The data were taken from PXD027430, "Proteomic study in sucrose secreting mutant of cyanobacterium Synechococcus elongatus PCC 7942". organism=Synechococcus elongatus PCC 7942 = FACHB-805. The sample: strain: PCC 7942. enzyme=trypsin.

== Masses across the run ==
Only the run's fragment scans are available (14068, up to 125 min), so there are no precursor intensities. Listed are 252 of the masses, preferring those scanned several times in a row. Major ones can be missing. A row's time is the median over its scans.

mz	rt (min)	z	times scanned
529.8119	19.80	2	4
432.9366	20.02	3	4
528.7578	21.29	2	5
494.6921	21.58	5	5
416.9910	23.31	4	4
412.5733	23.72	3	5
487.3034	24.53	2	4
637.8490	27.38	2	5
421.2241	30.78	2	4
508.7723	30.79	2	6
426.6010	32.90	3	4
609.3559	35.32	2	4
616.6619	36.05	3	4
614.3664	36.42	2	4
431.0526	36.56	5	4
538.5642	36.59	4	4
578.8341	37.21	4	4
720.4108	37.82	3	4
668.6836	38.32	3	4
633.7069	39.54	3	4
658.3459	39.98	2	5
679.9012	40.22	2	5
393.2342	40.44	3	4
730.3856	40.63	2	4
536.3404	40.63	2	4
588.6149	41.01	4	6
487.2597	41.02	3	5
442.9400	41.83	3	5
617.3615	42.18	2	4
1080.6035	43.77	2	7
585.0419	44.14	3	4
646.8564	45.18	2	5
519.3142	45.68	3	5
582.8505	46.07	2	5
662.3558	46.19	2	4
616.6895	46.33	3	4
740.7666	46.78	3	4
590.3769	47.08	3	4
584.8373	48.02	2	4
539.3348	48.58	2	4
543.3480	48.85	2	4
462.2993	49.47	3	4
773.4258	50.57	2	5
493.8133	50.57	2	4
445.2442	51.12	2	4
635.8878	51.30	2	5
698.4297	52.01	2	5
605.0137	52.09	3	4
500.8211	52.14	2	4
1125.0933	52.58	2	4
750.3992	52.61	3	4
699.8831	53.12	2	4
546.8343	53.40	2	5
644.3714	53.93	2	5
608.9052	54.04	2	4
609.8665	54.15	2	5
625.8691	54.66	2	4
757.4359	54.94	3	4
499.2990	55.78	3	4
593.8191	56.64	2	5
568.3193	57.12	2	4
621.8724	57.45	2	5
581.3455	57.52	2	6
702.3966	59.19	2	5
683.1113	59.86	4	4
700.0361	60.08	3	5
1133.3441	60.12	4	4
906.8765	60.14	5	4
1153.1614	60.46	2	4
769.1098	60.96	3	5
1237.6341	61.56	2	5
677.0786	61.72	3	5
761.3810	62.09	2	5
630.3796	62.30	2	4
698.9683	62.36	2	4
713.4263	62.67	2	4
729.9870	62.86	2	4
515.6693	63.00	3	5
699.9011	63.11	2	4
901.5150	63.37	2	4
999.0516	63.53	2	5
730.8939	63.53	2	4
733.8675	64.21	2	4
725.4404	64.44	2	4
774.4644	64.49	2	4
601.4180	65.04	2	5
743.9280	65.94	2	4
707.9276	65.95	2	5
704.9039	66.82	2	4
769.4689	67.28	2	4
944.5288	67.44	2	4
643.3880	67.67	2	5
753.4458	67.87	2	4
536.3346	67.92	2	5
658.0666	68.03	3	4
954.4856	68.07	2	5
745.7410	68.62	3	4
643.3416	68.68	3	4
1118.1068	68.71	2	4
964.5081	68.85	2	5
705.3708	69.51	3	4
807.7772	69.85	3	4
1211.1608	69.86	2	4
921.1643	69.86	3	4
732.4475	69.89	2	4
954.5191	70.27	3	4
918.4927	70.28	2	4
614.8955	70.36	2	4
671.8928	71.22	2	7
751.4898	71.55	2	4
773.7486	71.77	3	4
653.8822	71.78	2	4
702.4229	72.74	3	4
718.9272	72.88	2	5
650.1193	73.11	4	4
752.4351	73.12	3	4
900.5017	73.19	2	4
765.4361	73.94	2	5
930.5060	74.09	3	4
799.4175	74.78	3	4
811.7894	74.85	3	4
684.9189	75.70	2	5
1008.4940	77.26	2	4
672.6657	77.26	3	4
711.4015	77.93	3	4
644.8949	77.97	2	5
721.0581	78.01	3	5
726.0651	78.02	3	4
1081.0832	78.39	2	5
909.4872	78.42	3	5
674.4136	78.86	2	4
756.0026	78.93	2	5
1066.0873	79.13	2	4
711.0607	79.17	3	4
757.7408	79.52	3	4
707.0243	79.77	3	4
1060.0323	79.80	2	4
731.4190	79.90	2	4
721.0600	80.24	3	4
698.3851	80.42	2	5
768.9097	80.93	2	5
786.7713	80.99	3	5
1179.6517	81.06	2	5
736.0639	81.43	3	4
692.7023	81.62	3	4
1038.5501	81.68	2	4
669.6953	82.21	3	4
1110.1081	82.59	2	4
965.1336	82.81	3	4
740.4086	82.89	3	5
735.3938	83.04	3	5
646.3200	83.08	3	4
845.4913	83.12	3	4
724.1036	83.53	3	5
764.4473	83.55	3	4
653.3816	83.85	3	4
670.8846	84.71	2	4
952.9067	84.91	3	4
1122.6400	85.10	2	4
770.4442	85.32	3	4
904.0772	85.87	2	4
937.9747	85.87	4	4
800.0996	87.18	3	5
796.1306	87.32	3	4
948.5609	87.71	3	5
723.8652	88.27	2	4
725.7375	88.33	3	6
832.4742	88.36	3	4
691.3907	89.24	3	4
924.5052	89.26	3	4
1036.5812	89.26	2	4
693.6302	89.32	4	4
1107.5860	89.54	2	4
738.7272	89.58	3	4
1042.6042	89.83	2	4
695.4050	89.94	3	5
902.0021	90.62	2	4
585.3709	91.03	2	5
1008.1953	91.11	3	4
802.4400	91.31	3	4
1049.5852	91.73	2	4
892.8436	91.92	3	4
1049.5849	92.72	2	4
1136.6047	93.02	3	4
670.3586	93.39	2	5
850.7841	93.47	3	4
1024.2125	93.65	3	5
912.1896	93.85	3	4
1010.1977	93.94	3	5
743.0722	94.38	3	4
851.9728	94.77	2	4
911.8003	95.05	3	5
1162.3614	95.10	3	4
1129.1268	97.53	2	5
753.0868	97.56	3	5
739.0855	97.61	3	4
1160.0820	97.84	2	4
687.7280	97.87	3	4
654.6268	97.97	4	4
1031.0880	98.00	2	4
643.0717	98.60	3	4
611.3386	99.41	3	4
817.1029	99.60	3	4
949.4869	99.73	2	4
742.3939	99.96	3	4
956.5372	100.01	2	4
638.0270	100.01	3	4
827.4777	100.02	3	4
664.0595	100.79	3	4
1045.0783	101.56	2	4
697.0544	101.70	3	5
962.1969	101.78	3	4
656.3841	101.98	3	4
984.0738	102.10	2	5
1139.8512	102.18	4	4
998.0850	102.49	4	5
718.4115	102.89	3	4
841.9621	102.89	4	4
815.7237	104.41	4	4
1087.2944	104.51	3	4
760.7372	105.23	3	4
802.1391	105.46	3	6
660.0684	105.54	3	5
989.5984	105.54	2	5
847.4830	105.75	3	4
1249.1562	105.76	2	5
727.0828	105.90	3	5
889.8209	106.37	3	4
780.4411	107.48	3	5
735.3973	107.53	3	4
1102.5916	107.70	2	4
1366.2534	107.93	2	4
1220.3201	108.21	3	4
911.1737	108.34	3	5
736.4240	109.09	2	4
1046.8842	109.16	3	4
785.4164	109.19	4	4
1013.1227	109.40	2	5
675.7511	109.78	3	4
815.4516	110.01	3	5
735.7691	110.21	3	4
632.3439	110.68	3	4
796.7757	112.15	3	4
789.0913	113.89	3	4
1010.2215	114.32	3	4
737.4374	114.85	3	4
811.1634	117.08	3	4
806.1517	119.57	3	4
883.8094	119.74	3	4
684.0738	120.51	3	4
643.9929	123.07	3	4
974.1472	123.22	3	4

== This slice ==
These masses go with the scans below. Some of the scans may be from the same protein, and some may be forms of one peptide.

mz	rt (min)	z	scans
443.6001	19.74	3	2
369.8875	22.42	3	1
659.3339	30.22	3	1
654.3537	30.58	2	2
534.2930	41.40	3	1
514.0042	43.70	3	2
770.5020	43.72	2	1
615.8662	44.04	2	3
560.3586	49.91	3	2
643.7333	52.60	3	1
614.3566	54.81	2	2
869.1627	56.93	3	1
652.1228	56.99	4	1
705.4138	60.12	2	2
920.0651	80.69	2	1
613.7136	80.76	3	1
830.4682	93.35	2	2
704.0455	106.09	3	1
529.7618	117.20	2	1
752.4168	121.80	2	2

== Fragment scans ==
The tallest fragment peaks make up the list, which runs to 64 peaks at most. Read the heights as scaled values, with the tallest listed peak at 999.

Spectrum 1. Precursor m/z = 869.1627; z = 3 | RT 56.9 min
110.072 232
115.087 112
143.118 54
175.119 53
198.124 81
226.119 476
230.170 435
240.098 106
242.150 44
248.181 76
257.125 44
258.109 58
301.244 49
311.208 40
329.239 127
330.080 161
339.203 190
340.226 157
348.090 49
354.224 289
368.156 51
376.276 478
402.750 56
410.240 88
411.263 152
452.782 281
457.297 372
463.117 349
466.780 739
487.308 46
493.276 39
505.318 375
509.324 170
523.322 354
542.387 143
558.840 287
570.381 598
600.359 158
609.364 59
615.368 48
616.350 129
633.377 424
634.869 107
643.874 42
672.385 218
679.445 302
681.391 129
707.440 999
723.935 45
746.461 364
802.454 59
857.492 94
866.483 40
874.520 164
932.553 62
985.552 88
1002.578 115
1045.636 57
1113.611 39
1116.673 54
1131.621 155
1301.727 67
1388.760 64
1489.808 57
Annotated peaks: 707.440 = b4 | 466.780 = b6^2 | 570.381 = b3 | 376.276 = y1 | 226.119 = int(PQ) | 230.170 = tag ion | 633.377 = y3 | 505.318 = y2 | 457.297 = b2 | 746.461 = y4 | 523.322 = b7^2 | 679.445 = a4 | 354.224 = b4^2 | 558.840 = b8^2 | 110.072 = imm H | 672.385 = b11-18^2 | 339.203 = int(PQL) | 874.520 = y5 | 600.359 = b9-18^2 | 1131.621 = y7 | 542.387 = a3 | 616.350 = y3-17 | 681.391 = b11^2 | 329.239 = b1 | 1002.578 = y6 | 240.098 = int(EQ-18) | 857.492 = y5-17 | 985.552 = y6-17 | 410.240 = int(PQLA) | 198.124 = int(PQ-28) | 1301.727 = y9 | 1388.760 = y10 | 932.553 = b6 | 609.364 = b9^2 | 802.454 = b13^2 | 258.109 = int(EQ) | 1489.808 = y11 | 1045.636 = b7 | 402.750 = b5^2 | 1116.673 = b8 | 301.244 = a1 | 615.368 = y3-18 | 487.308 = y2-18 | 257.125 = int(QQ) | 242.150 = int(QL) | 643.874 = b10-18^2 | 866.483 = b14^2 | 493.276 = y6-17^2 | 1113.611 = y7-18
Top candidate: [+229.1629]-VQLHPQLATSGIEQQLQEK[+229.1629], probability 0.99

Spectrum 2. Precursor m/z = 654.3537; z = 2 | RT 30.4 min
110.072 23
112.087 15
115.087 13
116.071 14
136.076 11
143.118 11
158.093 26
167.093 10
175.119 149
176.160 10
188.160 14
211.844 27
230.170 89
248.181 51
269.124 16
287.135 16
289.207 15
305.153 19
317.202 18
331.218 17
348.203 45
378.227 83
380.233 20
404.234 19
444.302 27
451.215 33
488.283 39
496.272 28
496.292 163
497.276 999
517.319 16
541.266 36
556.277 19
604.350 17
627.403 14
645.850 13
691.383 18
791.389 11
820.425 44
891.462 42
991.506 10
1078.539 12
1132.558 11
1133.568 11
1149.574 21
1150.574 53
Annotated peaks: 175.119 = y1 | 230.170 = tag ion | 820.425 = b6 | 891.462 = b7 | 488.283 = y4 | 158.093 = y1-17 | 404.234 = b2 | 317.202 = b1 | 691.383 = b5 | 604.350 = b4 | 517.319 = b3 | 287.135 = y2-17 | 289.207 = a1 | 112.087 = imm R-17 | 791.389 = y7 | 991.506 = y9
Top candidate: [+229.1629]-SSLSSEALER, probability 0.99

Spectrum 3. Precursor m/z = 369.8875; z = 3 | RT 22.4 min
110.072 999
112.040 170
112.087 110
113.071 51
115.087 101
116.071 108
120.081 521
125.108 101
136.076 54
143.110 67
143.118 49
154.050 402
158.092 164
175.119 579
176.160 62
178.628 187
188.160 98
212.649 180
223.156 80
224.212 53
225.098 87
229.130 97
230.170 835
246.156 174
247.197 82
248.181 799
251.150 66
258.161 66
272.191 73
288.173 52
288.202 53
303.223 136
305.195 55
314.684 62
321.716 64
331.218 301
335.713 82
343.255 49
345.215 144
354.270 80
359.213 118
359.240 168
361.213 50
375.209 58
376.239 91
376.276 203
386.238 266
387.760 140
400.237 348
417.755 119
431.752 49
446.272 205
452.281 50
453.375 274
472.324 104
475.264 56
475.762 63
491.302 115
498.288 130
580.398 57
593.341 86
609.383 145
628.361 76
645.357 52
Annotated peaks: 230.170 = tag ion | 175.119 = y1 | 120.081 = imm F | 331.218 = a1 | 446.272 = y4 | 246.156 = y2 | 359.240 = y3 | 158.092 = y1-17 | 498.288 = b2-17 | 359.213 = b1 | 112.087 = imm R-17 | 229.130 = y2-17 | 593.341 = y5 | 258.161 = b2^2 | 375.209 = b4^2 | 645.357 = b3-17 | 431.752 = b5^2
Top candidate: [+229.1629]-ERFSLAR, probability 0.99

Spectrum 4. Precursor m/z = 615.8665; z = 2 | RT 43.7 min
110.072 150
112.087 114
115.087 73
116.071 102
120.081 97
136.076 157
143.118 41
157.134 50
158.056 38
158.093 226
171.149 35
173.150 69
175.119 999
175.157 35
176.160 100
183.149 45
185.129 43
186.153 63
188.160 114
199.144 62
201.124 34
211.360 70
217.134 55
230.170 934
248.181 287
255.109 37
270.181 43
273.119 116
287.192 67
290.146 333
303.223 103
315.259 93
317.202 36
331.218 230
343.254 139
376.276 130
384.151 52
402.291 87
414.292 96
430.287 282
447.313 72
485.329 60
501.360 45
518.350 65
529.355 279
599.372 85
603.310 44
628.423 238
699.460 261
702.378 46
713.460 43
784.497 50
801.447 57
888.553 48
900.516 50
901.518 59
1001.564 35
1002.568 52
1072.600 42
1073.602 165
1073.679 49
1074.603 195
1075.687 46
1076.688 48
Annotated peaks: 175.119 = y1 | 230.170 = tag ion | 290.146 = y2 | 430.287 = b2 | 529.355 = b3 | 699.460 = b5 | 628.423 = b4 | 331.218 = b1 | 158.093 = y1-17 | 273.119 = y2-17 | 112.087 = imm R-17 | 303.223 = a1 | 402.291 = a2 | 199.144 = int(VV) | 801.447 = y7 | 157.134 = int(AI-28) | 900.516 = y8 | 702.378 = y6 | 501.360 = a3 | 603.310 = y5 | 270.181 = int(VVA) | 185.129 = int(AI) | 171.149 = int(VV-28)
Top candidate: [+229.1629]-TVVVAIEDR, probability 0.99

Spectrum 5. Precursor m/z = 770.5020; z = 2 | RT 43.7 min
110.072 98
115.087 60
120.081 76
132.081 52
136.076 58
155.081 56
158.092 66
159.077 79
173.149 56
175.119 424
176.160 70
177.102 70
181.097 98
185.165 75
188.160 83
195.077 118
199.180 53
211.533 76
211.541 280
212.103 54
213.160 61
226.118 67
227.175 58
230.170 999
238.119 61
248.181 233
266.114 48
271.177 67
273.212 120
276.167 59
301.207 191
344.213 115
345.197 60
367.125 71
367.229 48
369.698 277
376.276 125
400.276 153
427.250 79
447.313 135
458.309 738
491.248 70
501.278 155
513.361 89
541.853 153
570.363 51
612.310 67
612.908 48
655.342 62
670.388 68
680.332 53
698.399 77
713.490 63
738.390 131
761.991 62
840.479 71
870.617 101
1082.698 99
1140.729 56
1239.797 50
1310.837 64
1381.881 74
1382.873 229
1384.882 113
Annotated peaks: 230.170 = tag ion | 458.309 = y4 | 175.119 = y1 | 301.207 = b1 | 400.276 = b2 | 541.853 = b6^2 | 273.212 = a1 | 870.617 = b4 | 1082.698 = b6 | 513.361 = b3 | 670.388 = y6 | 271.177 = y2-17 | 158.092 = y1-17 | 761.991 = parent-17^2 | 1140.729 = y8 | 570.363 = b7^2 | 1239.797 = y9
Top candidate: [+229.1629]-AVLK[+229.1629]PDGIIR, probability 0.99

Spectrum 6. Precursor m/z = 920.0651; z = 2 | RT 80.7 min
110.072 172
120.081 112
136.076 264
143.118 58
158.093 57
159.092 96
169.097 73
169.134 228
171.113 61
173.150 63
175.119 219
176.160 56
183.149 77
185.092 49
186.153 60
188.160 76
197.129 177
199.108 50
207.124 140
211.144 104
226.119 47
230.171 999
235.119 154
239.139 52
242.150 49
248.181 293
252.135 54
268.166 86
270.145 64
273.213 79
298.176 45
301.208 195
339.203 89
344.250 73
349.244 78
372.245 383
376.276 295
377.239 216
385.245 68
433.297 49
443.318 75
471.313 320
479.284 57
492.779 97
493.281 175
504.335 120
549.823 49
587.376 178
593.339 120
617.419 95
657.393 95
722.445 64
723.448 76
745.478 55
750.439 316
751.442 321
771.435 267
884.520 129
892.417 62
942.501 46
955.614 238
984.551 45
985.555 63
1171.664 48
Annotated peaks: 230.171 = tag ion | 372.245 = b2 | 471.313 = b3 | 376.276 = y1 | 771.435 = b5 | 955.614 = y6 | 301.208 = b1 | 884.520 = b6 | 504.335 = y2 | 159.092 = imm W | 617.419 = y3 | 657.393 = b4 | 339.203 = int(PLQ) | 273.213 = a1 | 443.318 = a3 | 344.250 = a2 | 745.478 = y4
Top candidate: [+229.1629]-AAVWNLPLQLQK[+229.1629], probability 0.99
Apparently also in the isolation window: [+229.1629]-FPLYPHLSPATPVAV [z=2] - 385.245 = y4 | 587.376 = b3 | 750.439 = b4 | 984.551 = b6

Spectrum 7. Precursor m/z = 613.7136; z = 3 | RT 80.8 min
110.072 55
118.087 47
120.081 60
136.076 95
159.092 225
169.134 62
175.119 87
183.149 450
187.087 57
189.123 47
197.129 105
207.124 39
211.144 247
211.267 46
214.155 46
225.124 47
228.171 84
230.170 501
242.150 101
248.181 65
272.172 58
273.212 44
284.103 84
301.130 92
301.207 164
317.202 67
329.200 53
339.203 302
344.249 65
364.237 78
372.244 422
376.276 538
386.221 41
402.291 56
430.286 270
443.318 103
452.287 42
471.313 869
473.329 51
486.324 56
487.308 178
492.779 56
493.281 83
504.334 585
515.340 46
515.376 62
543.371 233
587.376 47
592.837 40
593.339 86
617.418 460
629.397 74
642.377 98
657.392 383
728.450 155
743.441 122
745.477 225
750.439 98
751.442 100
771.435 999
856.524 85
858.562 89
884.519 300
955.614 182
The same neutral mass as scan 6, in a different charge state and at about the same time. Recurring here: scan 6's b4, b5, b6, y1, y2, y3, y4 and y6.
Annotated peaks: 771.435 = b5 | 471.313 = b3 | 504.334 = y2 | 376.276 = y1 | 230.170 = tag ion | 617.418 = y3 | 183.149 = int(LP-28) | 372.244 = b2 | 657.392 = b4 | 339.203 = int(PLQ) | 884.519 = b6 | 211.144 = int(LP) | 745.477 = y4 | 159.092 = imm W | 955.614 = y6 | 487.308 = y2-17 | 301.207 = b1 | 728.450 = y4-17 | 743.441 = a5 | 443.318 = a3 | 242.150 = int(LQ) | 301.130 = int(WN) | 858.562 = y5 | 856.524 = a6 | 629.397 = a4 | 344.249 = a2 | 486.324 = y2-18 | 214.155 = int(LQ-28) | 273.212 = a1 | 452.287 = int(LPLQ)
Top candidate: [+229.1629]-AAVWNLPLQLQK[+229.1629], probability 0.99

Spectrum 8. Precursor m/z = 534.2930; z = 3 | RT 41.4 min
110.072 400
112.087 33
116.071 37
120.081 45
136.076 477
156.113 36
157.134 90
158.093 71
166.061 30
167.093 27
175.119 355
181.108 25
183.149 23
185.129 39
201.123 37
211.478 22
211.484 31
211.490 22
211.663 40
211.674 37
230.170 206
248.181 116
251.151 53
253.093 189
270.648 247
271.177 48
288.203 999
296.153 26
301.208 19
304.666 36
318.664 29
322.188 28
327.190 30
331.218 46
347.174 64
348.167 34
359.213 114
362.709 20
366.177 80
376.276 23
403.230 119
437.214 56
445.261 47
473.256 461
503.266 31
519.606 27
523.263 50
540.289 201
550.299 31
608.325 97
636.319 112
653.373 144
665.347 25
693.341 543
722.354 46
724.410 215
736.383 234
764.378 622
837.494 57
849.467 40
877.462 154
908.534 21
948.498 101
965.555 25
Annotated peaks: 288.203 = y2 | 764.378 = b5 | 693.341 = b4 | 136.076 = imm Y | 473.256 = b2 | 110.072 = imm H | 175.119 = y1 | 270.648 = y4^2 | 736.383 = a5 | 724.410 = y6 | 230.170 = tag ion | 540.289 = y4 | 253.093 = int(HD) | 877.462 = b6 | 653.373 = y5 | 403.230 = y3 | 359.213 = b1 | 636.319 = b3 | 948.498 = b7 | 608.325 = a3 | 157.134 = int(AL-28) | 366.177 = int(IHD) | 158.093 = y1-17 | 837.494 = y7 | 437.214 = int(AIHD) | 251.151 = int(IH) | 523.263 = y4-17 | 271.177 = y2-17 | 445.261 = a2 | 331.218 = a1 | 849.467 = a6 | 185.129 = int(AL) | 112.087 = imm R-17 | 327.190 = y5^2 | 322.188 = int(AIH) | 965.555 = y9 | 665.347 = a4 | 908.534 = y8 | 362.709 = y6^2
Top candidate: [+229.1629]-ENYGALAIHDIR, probability 0.99

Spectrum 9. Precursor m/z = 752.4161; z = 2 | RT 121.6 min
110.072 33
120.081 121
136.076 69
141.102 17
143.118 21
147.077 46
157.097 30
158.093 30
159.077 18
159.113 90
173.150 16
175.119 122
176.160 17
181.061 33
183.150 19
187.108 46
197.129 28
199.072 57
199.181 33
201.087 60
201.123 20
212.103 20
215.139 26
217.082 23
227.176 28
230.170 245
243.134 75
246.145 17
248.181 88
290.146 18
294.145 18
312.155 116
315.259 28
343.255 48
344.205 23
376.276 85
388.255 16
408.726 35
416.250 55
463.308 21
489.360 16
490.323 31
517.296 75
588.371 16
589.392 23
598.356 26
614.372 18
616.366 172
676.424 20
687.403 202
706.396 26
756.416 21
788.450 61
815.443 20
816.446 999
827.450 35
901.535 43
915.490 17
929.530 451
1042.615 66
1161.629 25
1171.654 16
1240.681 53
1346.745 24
Annotated peaks: 816.446 = b5 | 929.530 = b6 | 230.170 = tag ion | 687.403 = b4 | 616.366 = b3 | 159.113 = int(SV-28) | 243.134 = int(EI) | 517.296 = b2 | 1042.615 = b7 | 788.450 = a5 | 201.087 = int(AE) | 199.072 = int(ES-18) | 416.250 = b1 | 1240.681 = b9-18 | 187.108 = int(SV) | 147.077 = y2 | 901.535 = a6 | 199.181 = int(IL-28) | 157.097 = int(VG) | 227.176 = int(IL) | 598.356 = b3-18 | 215.139 = int(EI-28) | 217.082 = int(ES) | 201.123 = int(TV) | 246.145 = y3 | 388.255 = a1 | 588.371 = a3 | 1171.654 = b8
Top candidate: [+229.1629]-WTVAEILESVGA, probability 0.99

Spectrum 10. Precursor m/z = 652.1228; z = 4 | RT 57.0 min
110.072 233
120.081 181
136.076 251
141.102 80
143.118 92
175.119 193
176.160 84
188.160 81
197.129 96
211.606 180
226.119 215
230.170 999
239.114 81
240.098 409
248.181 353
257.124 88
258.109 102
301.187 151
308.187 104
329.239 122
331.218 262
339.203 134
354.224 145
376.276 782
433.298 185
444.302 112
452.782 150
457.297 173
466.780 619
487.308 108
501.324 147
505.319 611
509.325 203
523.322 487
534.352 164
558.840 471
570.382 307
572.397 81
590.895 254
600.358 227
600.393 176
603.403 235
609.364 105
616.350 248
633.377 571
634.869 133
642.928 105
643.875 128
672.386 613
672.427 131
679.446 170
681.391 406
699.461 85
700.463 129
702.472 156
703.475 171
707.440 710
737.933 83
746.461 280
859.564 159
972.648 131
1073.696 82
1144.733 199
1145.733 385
Same neutral mass as scan 1, in a different charge state and at about the same time. Recurring here: that scan's b7^2, b8^2, b9^2, b11^2, y1, y2, y3 and y4.
Annotated peaks: 230.170 = tag ion | 376.276 = y1 | 707.440 = b4 | 466.780 = b6^2 | 672.386 = b11-18^2 | 505.319 = y2 | 633.377 = y3 | 523.322 = b7^2 | 558.840 = b8^2 | 240.098 = int(EQ-18) | 681.391 = b11^2 | 570.382 = b3 | 746.461 = y4 | 616.350 = y3-17 | 110.072 = imm H | 600.358 = b9-18^2 | 226.119 = int(PQ) | 457.297 = b2 | 679.446 = a4 | 354.224 = b4^2 | 339.203 = int(PQL) | 643.875 = b10-18^2 | 329.239 = b1 | 487.308 = y2-18 | 609.364 = b9^2 | 308.187 = y3-18^2 | 258.109 = int(EQ) | 257.124 = int(QQ) | 737.933 = b12^2
Top candidate: [+229.1629]-VQLHPQLATSGIEQQLQEK[+229.1629], probability 0.99
Apparently also in the isolation window: [+229.1629]-TLGVVGLGK[+229.1629] [z=2] - 433.298 = y2 | 444.302 = b2 | 501.324 = b3 | 600.393 = b4 | 603.403 = y4 | 699.461 = b5 | 702.472 = y5

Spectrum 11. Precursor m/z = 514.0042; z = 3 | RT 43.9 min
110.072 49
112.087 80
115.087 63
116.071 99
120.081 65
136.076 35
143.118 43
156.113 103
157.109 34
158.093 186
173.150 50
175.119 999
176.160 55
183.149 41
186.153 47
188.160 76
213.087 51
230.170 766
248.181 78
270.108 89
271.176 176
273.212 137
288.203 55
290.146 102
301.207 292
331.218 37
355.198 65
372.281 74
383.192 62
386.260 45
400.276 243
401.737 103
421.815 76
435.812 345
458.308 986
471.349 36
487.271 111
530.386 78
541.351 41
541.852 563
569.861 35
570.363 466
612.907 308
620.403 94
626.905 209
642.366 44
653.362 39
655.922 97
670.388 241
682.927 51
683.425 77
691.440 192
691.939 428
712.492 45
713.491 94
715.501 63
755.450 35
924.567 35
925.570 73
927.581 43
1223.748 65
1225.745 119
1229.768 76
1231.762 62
Same neutral mass as scan 5, in a different charge state and at about the same time. Recurring here: that scan's b1, b2, b6^2, b7^2, y1, y4 and y6.
Annotated peaks: 175.119 = y1 | 458.308 = y4 | 230.170 = tag ion | 541.852 = b6^2 | 570.363 = b7^2 | 435.812 = b4^2 | 301.207 = b1 | 400.276 = b2 | 670.388 = y6 | 626.905 = b8^2 | 158.093 = y1-17 | 271.176 = y2-17 | 273.212 = a1 | 620.403 = y9^2 | 270.108 = int(PDG) | 112.087 = imm R-17 | 683.425 = int(LK[+229.1629]PD) | 372.281 = a2 | 383.192 = int(PDGI) | 288.203 = y2 | 213.087 = int(PD) | 653.362 = y6-17 | 471.349 = int(LK[+229.1629]) | 157.109 = y1-18
Top candidate: [+229.1629]-AVLK[+229.1629]PDGIIR, probability 0.99

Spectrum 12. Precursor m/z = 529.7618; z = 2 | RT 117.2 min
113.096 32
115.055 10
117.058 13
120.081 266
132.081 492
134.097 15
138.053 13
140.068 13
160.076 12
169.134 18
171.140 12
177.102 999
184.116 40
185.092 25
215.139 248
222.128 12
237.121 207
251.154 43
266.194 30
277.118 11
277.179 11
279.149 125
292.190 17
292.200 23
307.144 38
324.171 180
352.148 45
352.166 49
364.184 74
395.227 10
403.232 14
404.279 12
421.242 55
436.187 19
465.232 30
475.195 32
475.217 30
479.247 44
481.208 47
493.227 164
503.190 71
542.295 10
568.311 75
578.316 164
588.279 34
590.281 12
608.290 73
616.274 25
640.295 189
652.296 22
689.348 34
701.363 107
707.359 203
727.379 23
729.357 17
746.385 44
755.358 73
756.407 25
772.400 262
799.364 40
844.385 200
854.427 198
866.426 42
Annotated peaks: no ion series assigned
Top candidate: unidentified

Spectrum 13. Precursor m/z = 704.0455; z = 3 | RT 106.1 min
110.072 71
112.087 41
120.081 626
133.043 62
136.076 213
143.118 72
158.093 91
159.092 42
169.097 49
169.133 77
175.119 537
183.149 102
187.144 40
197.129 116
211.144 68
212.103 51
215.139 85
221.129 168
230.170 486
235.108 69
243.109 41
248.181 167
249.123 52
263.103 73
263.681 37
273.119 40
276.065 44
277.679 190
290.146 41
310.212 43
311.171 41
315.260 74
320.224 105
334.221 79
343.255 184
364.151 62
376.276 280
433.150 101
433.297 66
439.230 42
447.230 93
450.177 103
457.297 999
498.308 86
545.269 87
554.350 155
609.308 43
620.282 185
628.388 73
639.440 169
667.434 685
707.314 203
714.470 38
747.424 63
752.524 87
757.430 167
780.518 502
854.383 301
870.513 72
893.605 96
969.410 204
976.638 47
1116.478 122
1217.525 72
Annotated peaks: 457.297 = b2 | 667.434 = b4 | 120.081 = imm F | 175.119 = y1 | 780.518 = b5 | 230.170 = tag ion | 854.383 = y7 | 969.410 = y8 | 707.314 = y6 | 620.282 = y5 | 343.255 = b1 | 639.440 = a4 | 221.129 = int(TF-28) | 554.350 = b3 | 1116.478 = y9 | 197.129 = int(LT-18) | 450.177 = y3 | 183.149 = int(PL-28) | 433.150 = y3-17 | 893.605 = b6 | 158.093 = y1-17 | 752.524 = a5 | 215.139 = int(LT) | 315.260 = a1 | 263.103 = int(FD) | 1217.525 = y10 | 235.108 = int(FS) | 211.144 = int(PL) | 364.151 = int(TFD) | 133.043 = imm C(cam) | 249.123 = int(TF) | 212.103 = int(NP) | 976.638 = b7-18 | 276.065 = int(C[+57.0215]D) | 290.146 = y2 | 112.087 = imm R-17 | 273.119 = y2-17 | 187.144 = int(LT-28)
Top candidate: [+229.1629]-INPLLLTFDFSGIC[+57.0215]DR, probability 0.99

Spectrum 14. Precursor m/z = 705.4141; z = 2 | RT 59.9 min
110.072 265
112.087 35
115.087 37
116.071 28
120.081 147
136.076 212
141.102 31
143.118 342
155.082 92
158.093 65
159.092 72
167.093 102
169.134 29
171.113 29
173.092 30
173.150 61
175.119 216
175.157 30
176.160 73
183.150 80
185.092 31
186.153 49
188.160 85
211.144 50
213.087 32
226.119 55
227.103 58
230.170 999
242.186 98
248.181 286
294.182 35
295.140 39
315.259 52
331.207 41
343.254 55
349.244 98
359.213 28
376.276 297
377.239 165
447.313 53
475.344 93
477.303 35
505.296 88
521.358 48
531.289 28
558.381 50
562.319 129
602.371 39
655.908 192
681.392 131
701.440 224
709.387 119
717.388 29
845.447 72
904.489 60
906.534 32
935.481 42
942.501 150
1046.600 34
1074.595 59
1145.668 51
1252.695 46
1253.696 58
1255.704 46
Annotated peaks: 230.170 = tag ion | 376.276 = y1 | 701.440 = y4 | 377.239 = b1 | 120.081 = imm F | 681.392 = a4 | 562.319 = b3 | 709.387 = b4 | 349.244 = a1 | 475.344 = y2 | 505.296 = b2 | 935.481 = b6 | 477.303 = a2
Top candidate: [+229.1629]-FQGFPEVK[+229.1629], probability 0.99

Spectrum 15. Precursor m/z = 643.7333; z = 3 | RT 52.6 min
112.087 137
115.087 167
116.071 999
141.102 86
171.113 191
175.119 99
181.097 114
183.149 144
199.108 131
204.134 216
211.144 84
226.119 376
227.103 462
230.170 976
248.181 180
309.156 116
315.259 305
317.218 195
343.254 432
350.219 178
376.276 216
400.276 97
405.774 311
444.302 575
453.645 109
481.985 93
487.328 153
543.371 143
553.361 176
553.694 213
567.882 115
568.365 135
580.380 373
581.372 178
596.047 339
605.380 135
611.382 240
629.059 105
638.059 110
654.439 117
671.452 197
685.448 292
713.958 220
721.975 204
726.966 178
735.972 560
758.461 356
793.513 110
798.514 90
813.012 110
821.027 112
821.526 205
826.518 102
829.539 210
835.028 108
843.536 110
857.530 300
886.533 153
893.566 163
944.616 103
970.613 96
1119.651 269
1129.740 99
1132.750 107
Annotated peaks: 116.071 = y1 | 230.170 = tag ion | 444.302 = b2 | 735.972 = b11-17^2 | 227.103 = y2-17 | 343.254 = b1 | 226.119 = y2-18 | 580.380 = b8-17^2 | 405.774 = b5^2 | 315.259 = a1 | 685.448 = b10-17^2 | 1119.651 = y10 | 112.087 = imm R-17 | 654.439 = b4 | 843.536 = b13^2 | 793.513 = b5-17 | 638.059 = parent-17^3 | 835.028 = b13-17^2
Top candidate: [+229.1629]-LTPLRPLRPLTPTQP, probability 0.90

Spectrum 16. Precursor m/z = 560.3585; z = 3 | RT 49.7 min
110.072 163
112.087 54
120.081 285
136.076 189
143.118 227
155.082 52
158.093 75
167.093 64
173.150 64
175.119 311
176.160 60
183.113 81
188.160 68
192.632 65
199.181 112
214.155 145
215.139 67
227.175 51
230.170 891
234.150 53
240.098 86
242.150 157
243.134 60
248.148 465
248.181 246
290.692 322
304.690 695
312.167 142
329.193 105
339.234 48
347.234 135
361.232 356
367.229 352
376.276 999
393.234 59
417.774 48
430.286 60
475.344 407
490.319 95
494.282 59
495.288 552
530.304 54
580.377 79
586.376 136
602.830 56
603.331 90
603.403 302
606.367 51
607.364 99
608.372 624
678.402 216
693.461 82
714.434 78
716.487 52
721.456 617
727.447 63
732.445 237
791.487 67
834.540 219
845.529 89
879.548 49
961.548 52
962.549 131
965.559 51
Annotated peaks: 376.276 = y1 | 230.170 = tag ion | 304.690 = b3^2 | 608.372 = b3 | 721.456 = b4 | 495.288 = b2 | 248.148 = b2^2 | 475.344 = y2 | 361.232 = b4^2 | 367.229 = b1 | 603.403 = y3 | 732.445 = y4 | 834.540 = b5 | 110.072 = imm H | 242.150 = int(QL) | 214.155 = int(QL-28) | 586.376 = y3-17 | 199.181 = int(LL-28) | 845.529 = y5 | 693.461 = a4 | 580.377 = a3 | 714.434 = y4-18 | 215.139 = int(IE-28) | 243.134 = int(IE) | 227.175 = int(LL) | 339.234 = a1 | 417.774 = b5^2
Top candidate: [+229.1629]-HQLLIIEQVK[+229.1629], probability 0.99

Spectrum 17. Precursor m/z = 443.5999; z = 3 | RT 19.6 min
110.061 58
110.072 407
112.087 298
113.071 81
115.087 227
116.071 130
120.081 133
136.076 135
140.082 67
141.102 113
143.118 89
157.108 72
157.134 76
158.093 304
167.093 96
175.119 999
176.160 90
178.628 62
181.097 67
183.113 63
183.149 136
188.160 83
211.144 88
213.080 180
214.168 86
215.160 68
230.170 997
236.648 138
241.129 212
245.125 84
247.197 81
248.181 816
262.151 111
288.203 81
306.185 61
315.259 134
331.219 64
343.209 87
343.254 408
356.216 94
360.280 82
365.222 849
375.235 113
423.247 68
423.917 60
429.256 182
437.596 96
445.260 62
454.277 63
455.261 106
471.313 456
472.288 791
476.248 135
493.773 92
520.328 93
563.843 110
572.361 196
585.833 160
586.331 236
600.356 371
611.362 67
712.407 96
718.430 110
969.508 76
Annotated peaks: 175.119 = y1 | 230.170 = tag ion | 365.222 = y6^2 | 472.288 = y4 | 471.313 = b2 | 343.254 = b1 | 600.356 = b3 | 158.093 = y1-17 | 112.087 = imm R-17 | 572.361 = a3 | 429.256 = b5^2 | 236.648 = y4^2 | 183.149 = int(PL-28) | 315.259 = a1 | 375.235 = y3 | 262.151 = y2 | 455.261 = y4-17 | 712.407 = y6-17 | 437.596 = parent-18^3 | 356.216 = y6-18^2 | 493.773 = y8^2 | 211.144 = int(PL) | 245.125 = y2-17 | 969.508 = y8-17 | 157.108 = y1-18 | 611.362 = y5-17 | 454.277 = y4-18 | 306.185 = y5-17^2
Top candidate: [+229.1629]-IQETRPLSR, probability 0.99

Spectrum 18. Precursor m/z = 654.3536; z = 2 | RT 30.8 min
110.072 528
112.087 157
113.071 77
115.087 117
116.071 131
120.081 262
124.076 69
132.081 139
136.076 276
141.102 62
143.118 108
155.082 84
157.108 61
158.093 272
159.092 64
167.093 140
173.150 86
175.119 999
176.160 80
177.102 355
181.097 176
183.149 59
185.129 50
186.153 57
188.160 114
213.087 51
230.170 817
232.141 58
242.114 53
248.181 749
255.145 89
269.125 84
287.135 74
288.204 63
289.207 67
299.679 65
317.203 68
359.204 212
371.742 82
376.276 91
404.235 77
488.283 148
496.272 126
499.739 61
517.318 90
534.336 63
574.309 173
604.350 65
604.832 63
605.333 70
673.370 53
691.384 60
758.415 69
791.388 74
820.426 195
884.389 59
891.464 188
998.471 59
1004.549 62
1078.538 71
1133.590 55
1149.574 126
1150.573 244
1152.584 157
The same precursor as scan 2 and at about the same time. Recurring here: that scan's b3, b4, b5, b6, b7, y1, y4 and y7.
Annotated peaks: 175.119 = y1 | 230.170 = tag ion | 158.093 = y1-17 | 820.426 = b6 | 891.464 = b7 | 112.087 = imm R-17 | 488.283 = y4 | 517.318 = b3 | 404.235 = b2 | 791.388 = y7 | 287.135 = y2-17 | 317.203 = b1 | 289.207 = a1 | 604.350 = b4 | 1004.549 = b8 | 157.108 = y1-18 | 691.384 = b5 | 1133.590 = b9 | 673.370 = b5-18
Top candidate: [+229.1629]-SSLSSEALER, probability 0.99

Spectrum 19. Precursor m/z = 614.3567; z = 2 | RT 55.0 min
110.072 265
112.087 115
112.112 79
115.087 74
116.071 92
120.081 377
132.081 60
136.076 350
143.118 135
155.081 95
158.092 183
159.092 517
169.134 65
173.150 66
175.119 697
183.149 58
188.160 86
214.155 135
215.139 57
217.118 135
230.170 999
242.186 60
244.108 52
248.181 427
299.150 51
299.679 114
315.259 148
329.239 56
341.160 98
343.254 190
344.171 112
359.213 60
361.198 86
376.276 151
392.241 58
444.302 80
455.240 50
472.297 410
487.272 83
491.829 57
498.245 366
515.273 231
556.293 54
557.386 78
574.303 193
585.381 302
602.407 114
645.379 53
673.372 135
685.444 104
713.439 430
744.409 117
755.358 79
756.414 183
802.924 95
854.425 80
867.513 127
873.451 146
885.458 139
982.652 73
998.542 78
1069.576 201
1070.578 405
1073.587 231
Annotated peaks: 230.170 = tag ion | 175.119 = y1 | 159.092 = imm W | 713.439 = b4 | 472.297 = b2 | 498.245 = y4-17 | 585.381 = b3 | 515.273 = y4 | 343.254 = b1 | 158.092 = y1-17 | 756.414 = y6 | 315.259 = a1 | 885.458 = y7 | 867.513 = b6 | 112.087 = imm R-17 | 344.171 = y2-17 | 685.444 = a4 | 341.160 = int(PGW) | 361.198 = y2 | 444.302 = a2 | 557.386 = a3
Top candidate: [+229.1629]-LELQPGWR, probability 0.99

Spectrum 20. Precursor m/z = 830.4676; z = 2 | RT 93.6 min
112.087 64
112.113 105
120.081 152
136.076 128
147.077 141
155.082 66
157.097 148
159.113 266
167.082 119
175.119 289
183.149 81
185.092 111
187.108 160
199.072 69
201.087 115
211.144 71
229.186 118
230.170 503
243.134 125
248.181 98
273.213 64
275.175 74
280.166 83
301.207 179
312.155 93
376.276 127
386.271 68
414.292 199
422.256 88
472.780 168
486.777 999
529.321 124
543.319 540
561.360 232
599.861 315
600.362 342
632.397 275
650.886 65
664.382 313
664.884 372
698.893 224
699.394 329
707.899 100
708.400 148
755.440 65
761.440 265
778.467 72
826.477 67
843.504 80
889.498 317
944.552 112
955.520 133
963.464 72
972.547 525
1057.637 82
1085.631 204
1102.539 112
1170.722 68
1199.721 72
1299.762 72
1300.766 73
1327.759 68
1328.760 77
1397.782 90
Relative to scan 9, this peptide measures about 156.10 Da heavier. Shared peaks include that scan's y2. Moved by the same mass: scan 9's b4 to 843.504 (b5 here), b5 to 972.547 (b6 here), b6 to 1085.631 (b7 here), b8 to 1327.759 (b9 here).
Annotated peaks: 486.777 = b6^2 | 543.319 = b7^2 | 972.547 = b6 | 230.170 = tag ion | 664.884 = b9^2 13C | 600.362 = b8^2 13C | 699.394 = b10-18^2 13C | 599.861 = b8^2 | 664.382 = b9^2 | 698.893 = b10-18^2 | 1085.631 = b7 | 708.400 = b10^2 13C | 147.077 = y2 | 955.520 = b6-17 | 944.552 = a6 | 707.899 = b10^2 | 1057.637 = a7 | 843.504 = b5 | 1328.760 = b9 13C | 1300.766 = a9 13C | 1299.762 = a9 | 1327.759 = b9 | 386.271 = b1 | 826.477 = b5-17 | 755.440 = b4-17 | 112.087 = imm R-17
Top candidate: [+229.1629]-RWTVAEILESVGA, probability 0.99

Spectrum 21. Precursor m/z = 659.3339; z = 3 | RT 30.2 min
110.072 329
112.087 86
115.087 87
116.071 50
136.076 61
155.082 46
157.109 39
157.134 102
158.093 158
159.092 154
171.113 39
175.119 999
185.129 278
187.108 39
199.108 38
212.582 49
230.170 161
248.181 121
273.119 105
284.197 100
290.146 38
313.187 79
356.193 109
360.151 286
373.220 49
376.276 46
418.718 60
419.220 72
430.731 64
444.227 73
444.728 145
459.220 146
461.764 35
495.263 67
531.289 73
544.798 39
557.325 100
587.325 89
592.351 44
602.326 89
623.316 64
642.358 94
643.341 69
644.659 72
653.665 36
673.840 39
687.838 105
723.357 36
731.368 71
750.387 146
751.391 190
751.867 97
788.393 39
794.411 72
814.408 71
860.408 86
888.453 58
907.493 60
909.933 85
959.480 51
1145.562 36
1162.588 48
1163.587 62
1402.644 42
Annotated peaks: 175.119 = y1 | 230.170 = tag ion | 158.093 = y1-17 | 159.092 = imm W | 356.193 = y3-17 | 687.838 = b9^2 | 557.325 = b3-17 | 751.867 = b11^2 | 602.326 = y6 | 112.087 = imm R-17 | 860.408 = y8 | 531.289 = y5 | 731.368 = y7 | 814.408 = b5-17 | 623.316 = b8^2 | 959.480 = y9 | 373.220 = y3 | 1402.644 = y12 | 157.109 = y1-18 | 723.357 = b10^2 | 1145.562 = y10 | 653.665 = parent-17^3
Top candidate: [+229.1629]-STRPC[+57.0215]WVEEAGTPTR, probability 0.99

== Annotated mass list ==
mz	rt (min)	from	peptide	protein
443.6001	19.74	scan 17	[+229.1629]-IQETRPLSR	rpsQ
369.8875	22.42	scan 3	[+229.1629]-ERFSLAR	Methylase involved in ubiquinone/menaquinone biosynthesis-like (Q31S91)
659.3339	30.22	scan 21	[+229.1629]-STRPC[+57.0215]WVEEAGTPTR	DUF3747 domain-containing protein (Q31NK1)
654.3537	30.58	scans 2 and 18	[+229.1629]-SSLSSEALER	Methylase involved in ubiquinone/menaquinone biosynthesis-like (Q31S91)
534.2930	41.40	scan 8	[+229.1629]-ENYGALAIHDIR	Methylase involved in ubiquinone/menaquinone biosynthesis-like (Q31S91)
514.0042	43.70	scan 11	[+229.1629]-AVLK[+229.1629]PDGIIR	Methylase involved in ubiquinone/menaquinone biosynthesis-like (Q31S91)
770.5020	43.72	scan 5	[+229.1629]-AVLK[+229.1629]PDGIIR	Methylase involved in ubiquinone/menaquinone biosynthesis-like (Q31S91)
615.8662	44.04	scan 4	[+229.1629]-TVVVAIEDR	rpsQ
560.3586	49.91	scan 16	[+229.1629]-HQLLIIEQVK[+229.1629]	DUF3747 domain-containing protein (Q31NK1)
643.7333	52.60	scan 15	[+229.1629]-LTPLRPLRPLTPTQP	DUF3747 domain-containing protein (Q31NK1)
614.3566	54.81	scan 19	[+229.1629]-LELQPGWR	DUF3747 domain-containing protein (Q31NK1)
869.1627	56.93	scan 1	[+229.1629]-VQLHPQLATSGIEQQLQEK[+229.1629]	Methylase involved in ubiquinone/menaquinone biosynthesis-like (Q31S91)
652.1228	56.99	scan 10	[+229.1629]-VQLHPQLATSGIEQQLQEK[+229.1629]	Methylase involved in ubiquinone/menaquinone biosynthesis-like (Q31S91)
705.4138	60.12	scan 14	[+229.1629]-FQGFPEVK[+229.1629]	Methylase involved in ubiquinone/menaquinone biosynthesis-like (Q31S91)
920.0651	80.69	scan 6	[+229.1629]-AAVWNLPLQLQK[+229.1629]	Methylase involved in ubiquinone/menaquinone biosynthesis-like (Q31S91)
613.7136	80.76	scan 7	[+229.1629]-AAVWNLPLQLQK[+229.1629]	Methylase involved in ubiquinone/menaquinone biosynthesis-like (Q31S91)
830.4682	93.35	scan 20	[+229.1629]-RWTVAEILESVGA	rpsQ
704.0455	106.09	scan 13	[+229.1629]-INPLLLTFDFSGIC[+57.0215]DR	DUF3747 domain-containing protein (Q31NK1)
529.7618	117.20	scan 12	no label	-
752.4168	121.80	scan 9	[+229.1629]-WTVAEILESVGA	rpsQ

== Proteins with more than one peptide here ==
- Scans 1, 2, 3, 5, 6, 7, 8, 10, 11, 14 and 18: 7 peptides of Methylase involved in ubiquinone/menaquinone biosynthesis-like (Synpcc7942_0046, Q31S91). These scans cover residues 2-11, 32-43, 103-110, 150-159, 211-222, 340-358 and 363-369 of its 447 residues.
- Scans 4, 9, 17 and 20: 4 peptides of Small ribosomal subunit protein uS17 (rpsQ, Q31L16). These scans cover residues 18-26, 59-67 and 70-82 of its 82 residues.
- Scans 13, 15, 16, 19 and 21: 5 peptides of DUF3747 domain-containing protein (Synpcc7942_1338, Q31NK1). These scans cover residues 55-95, 154-161 and 246-260 of its 260 residues.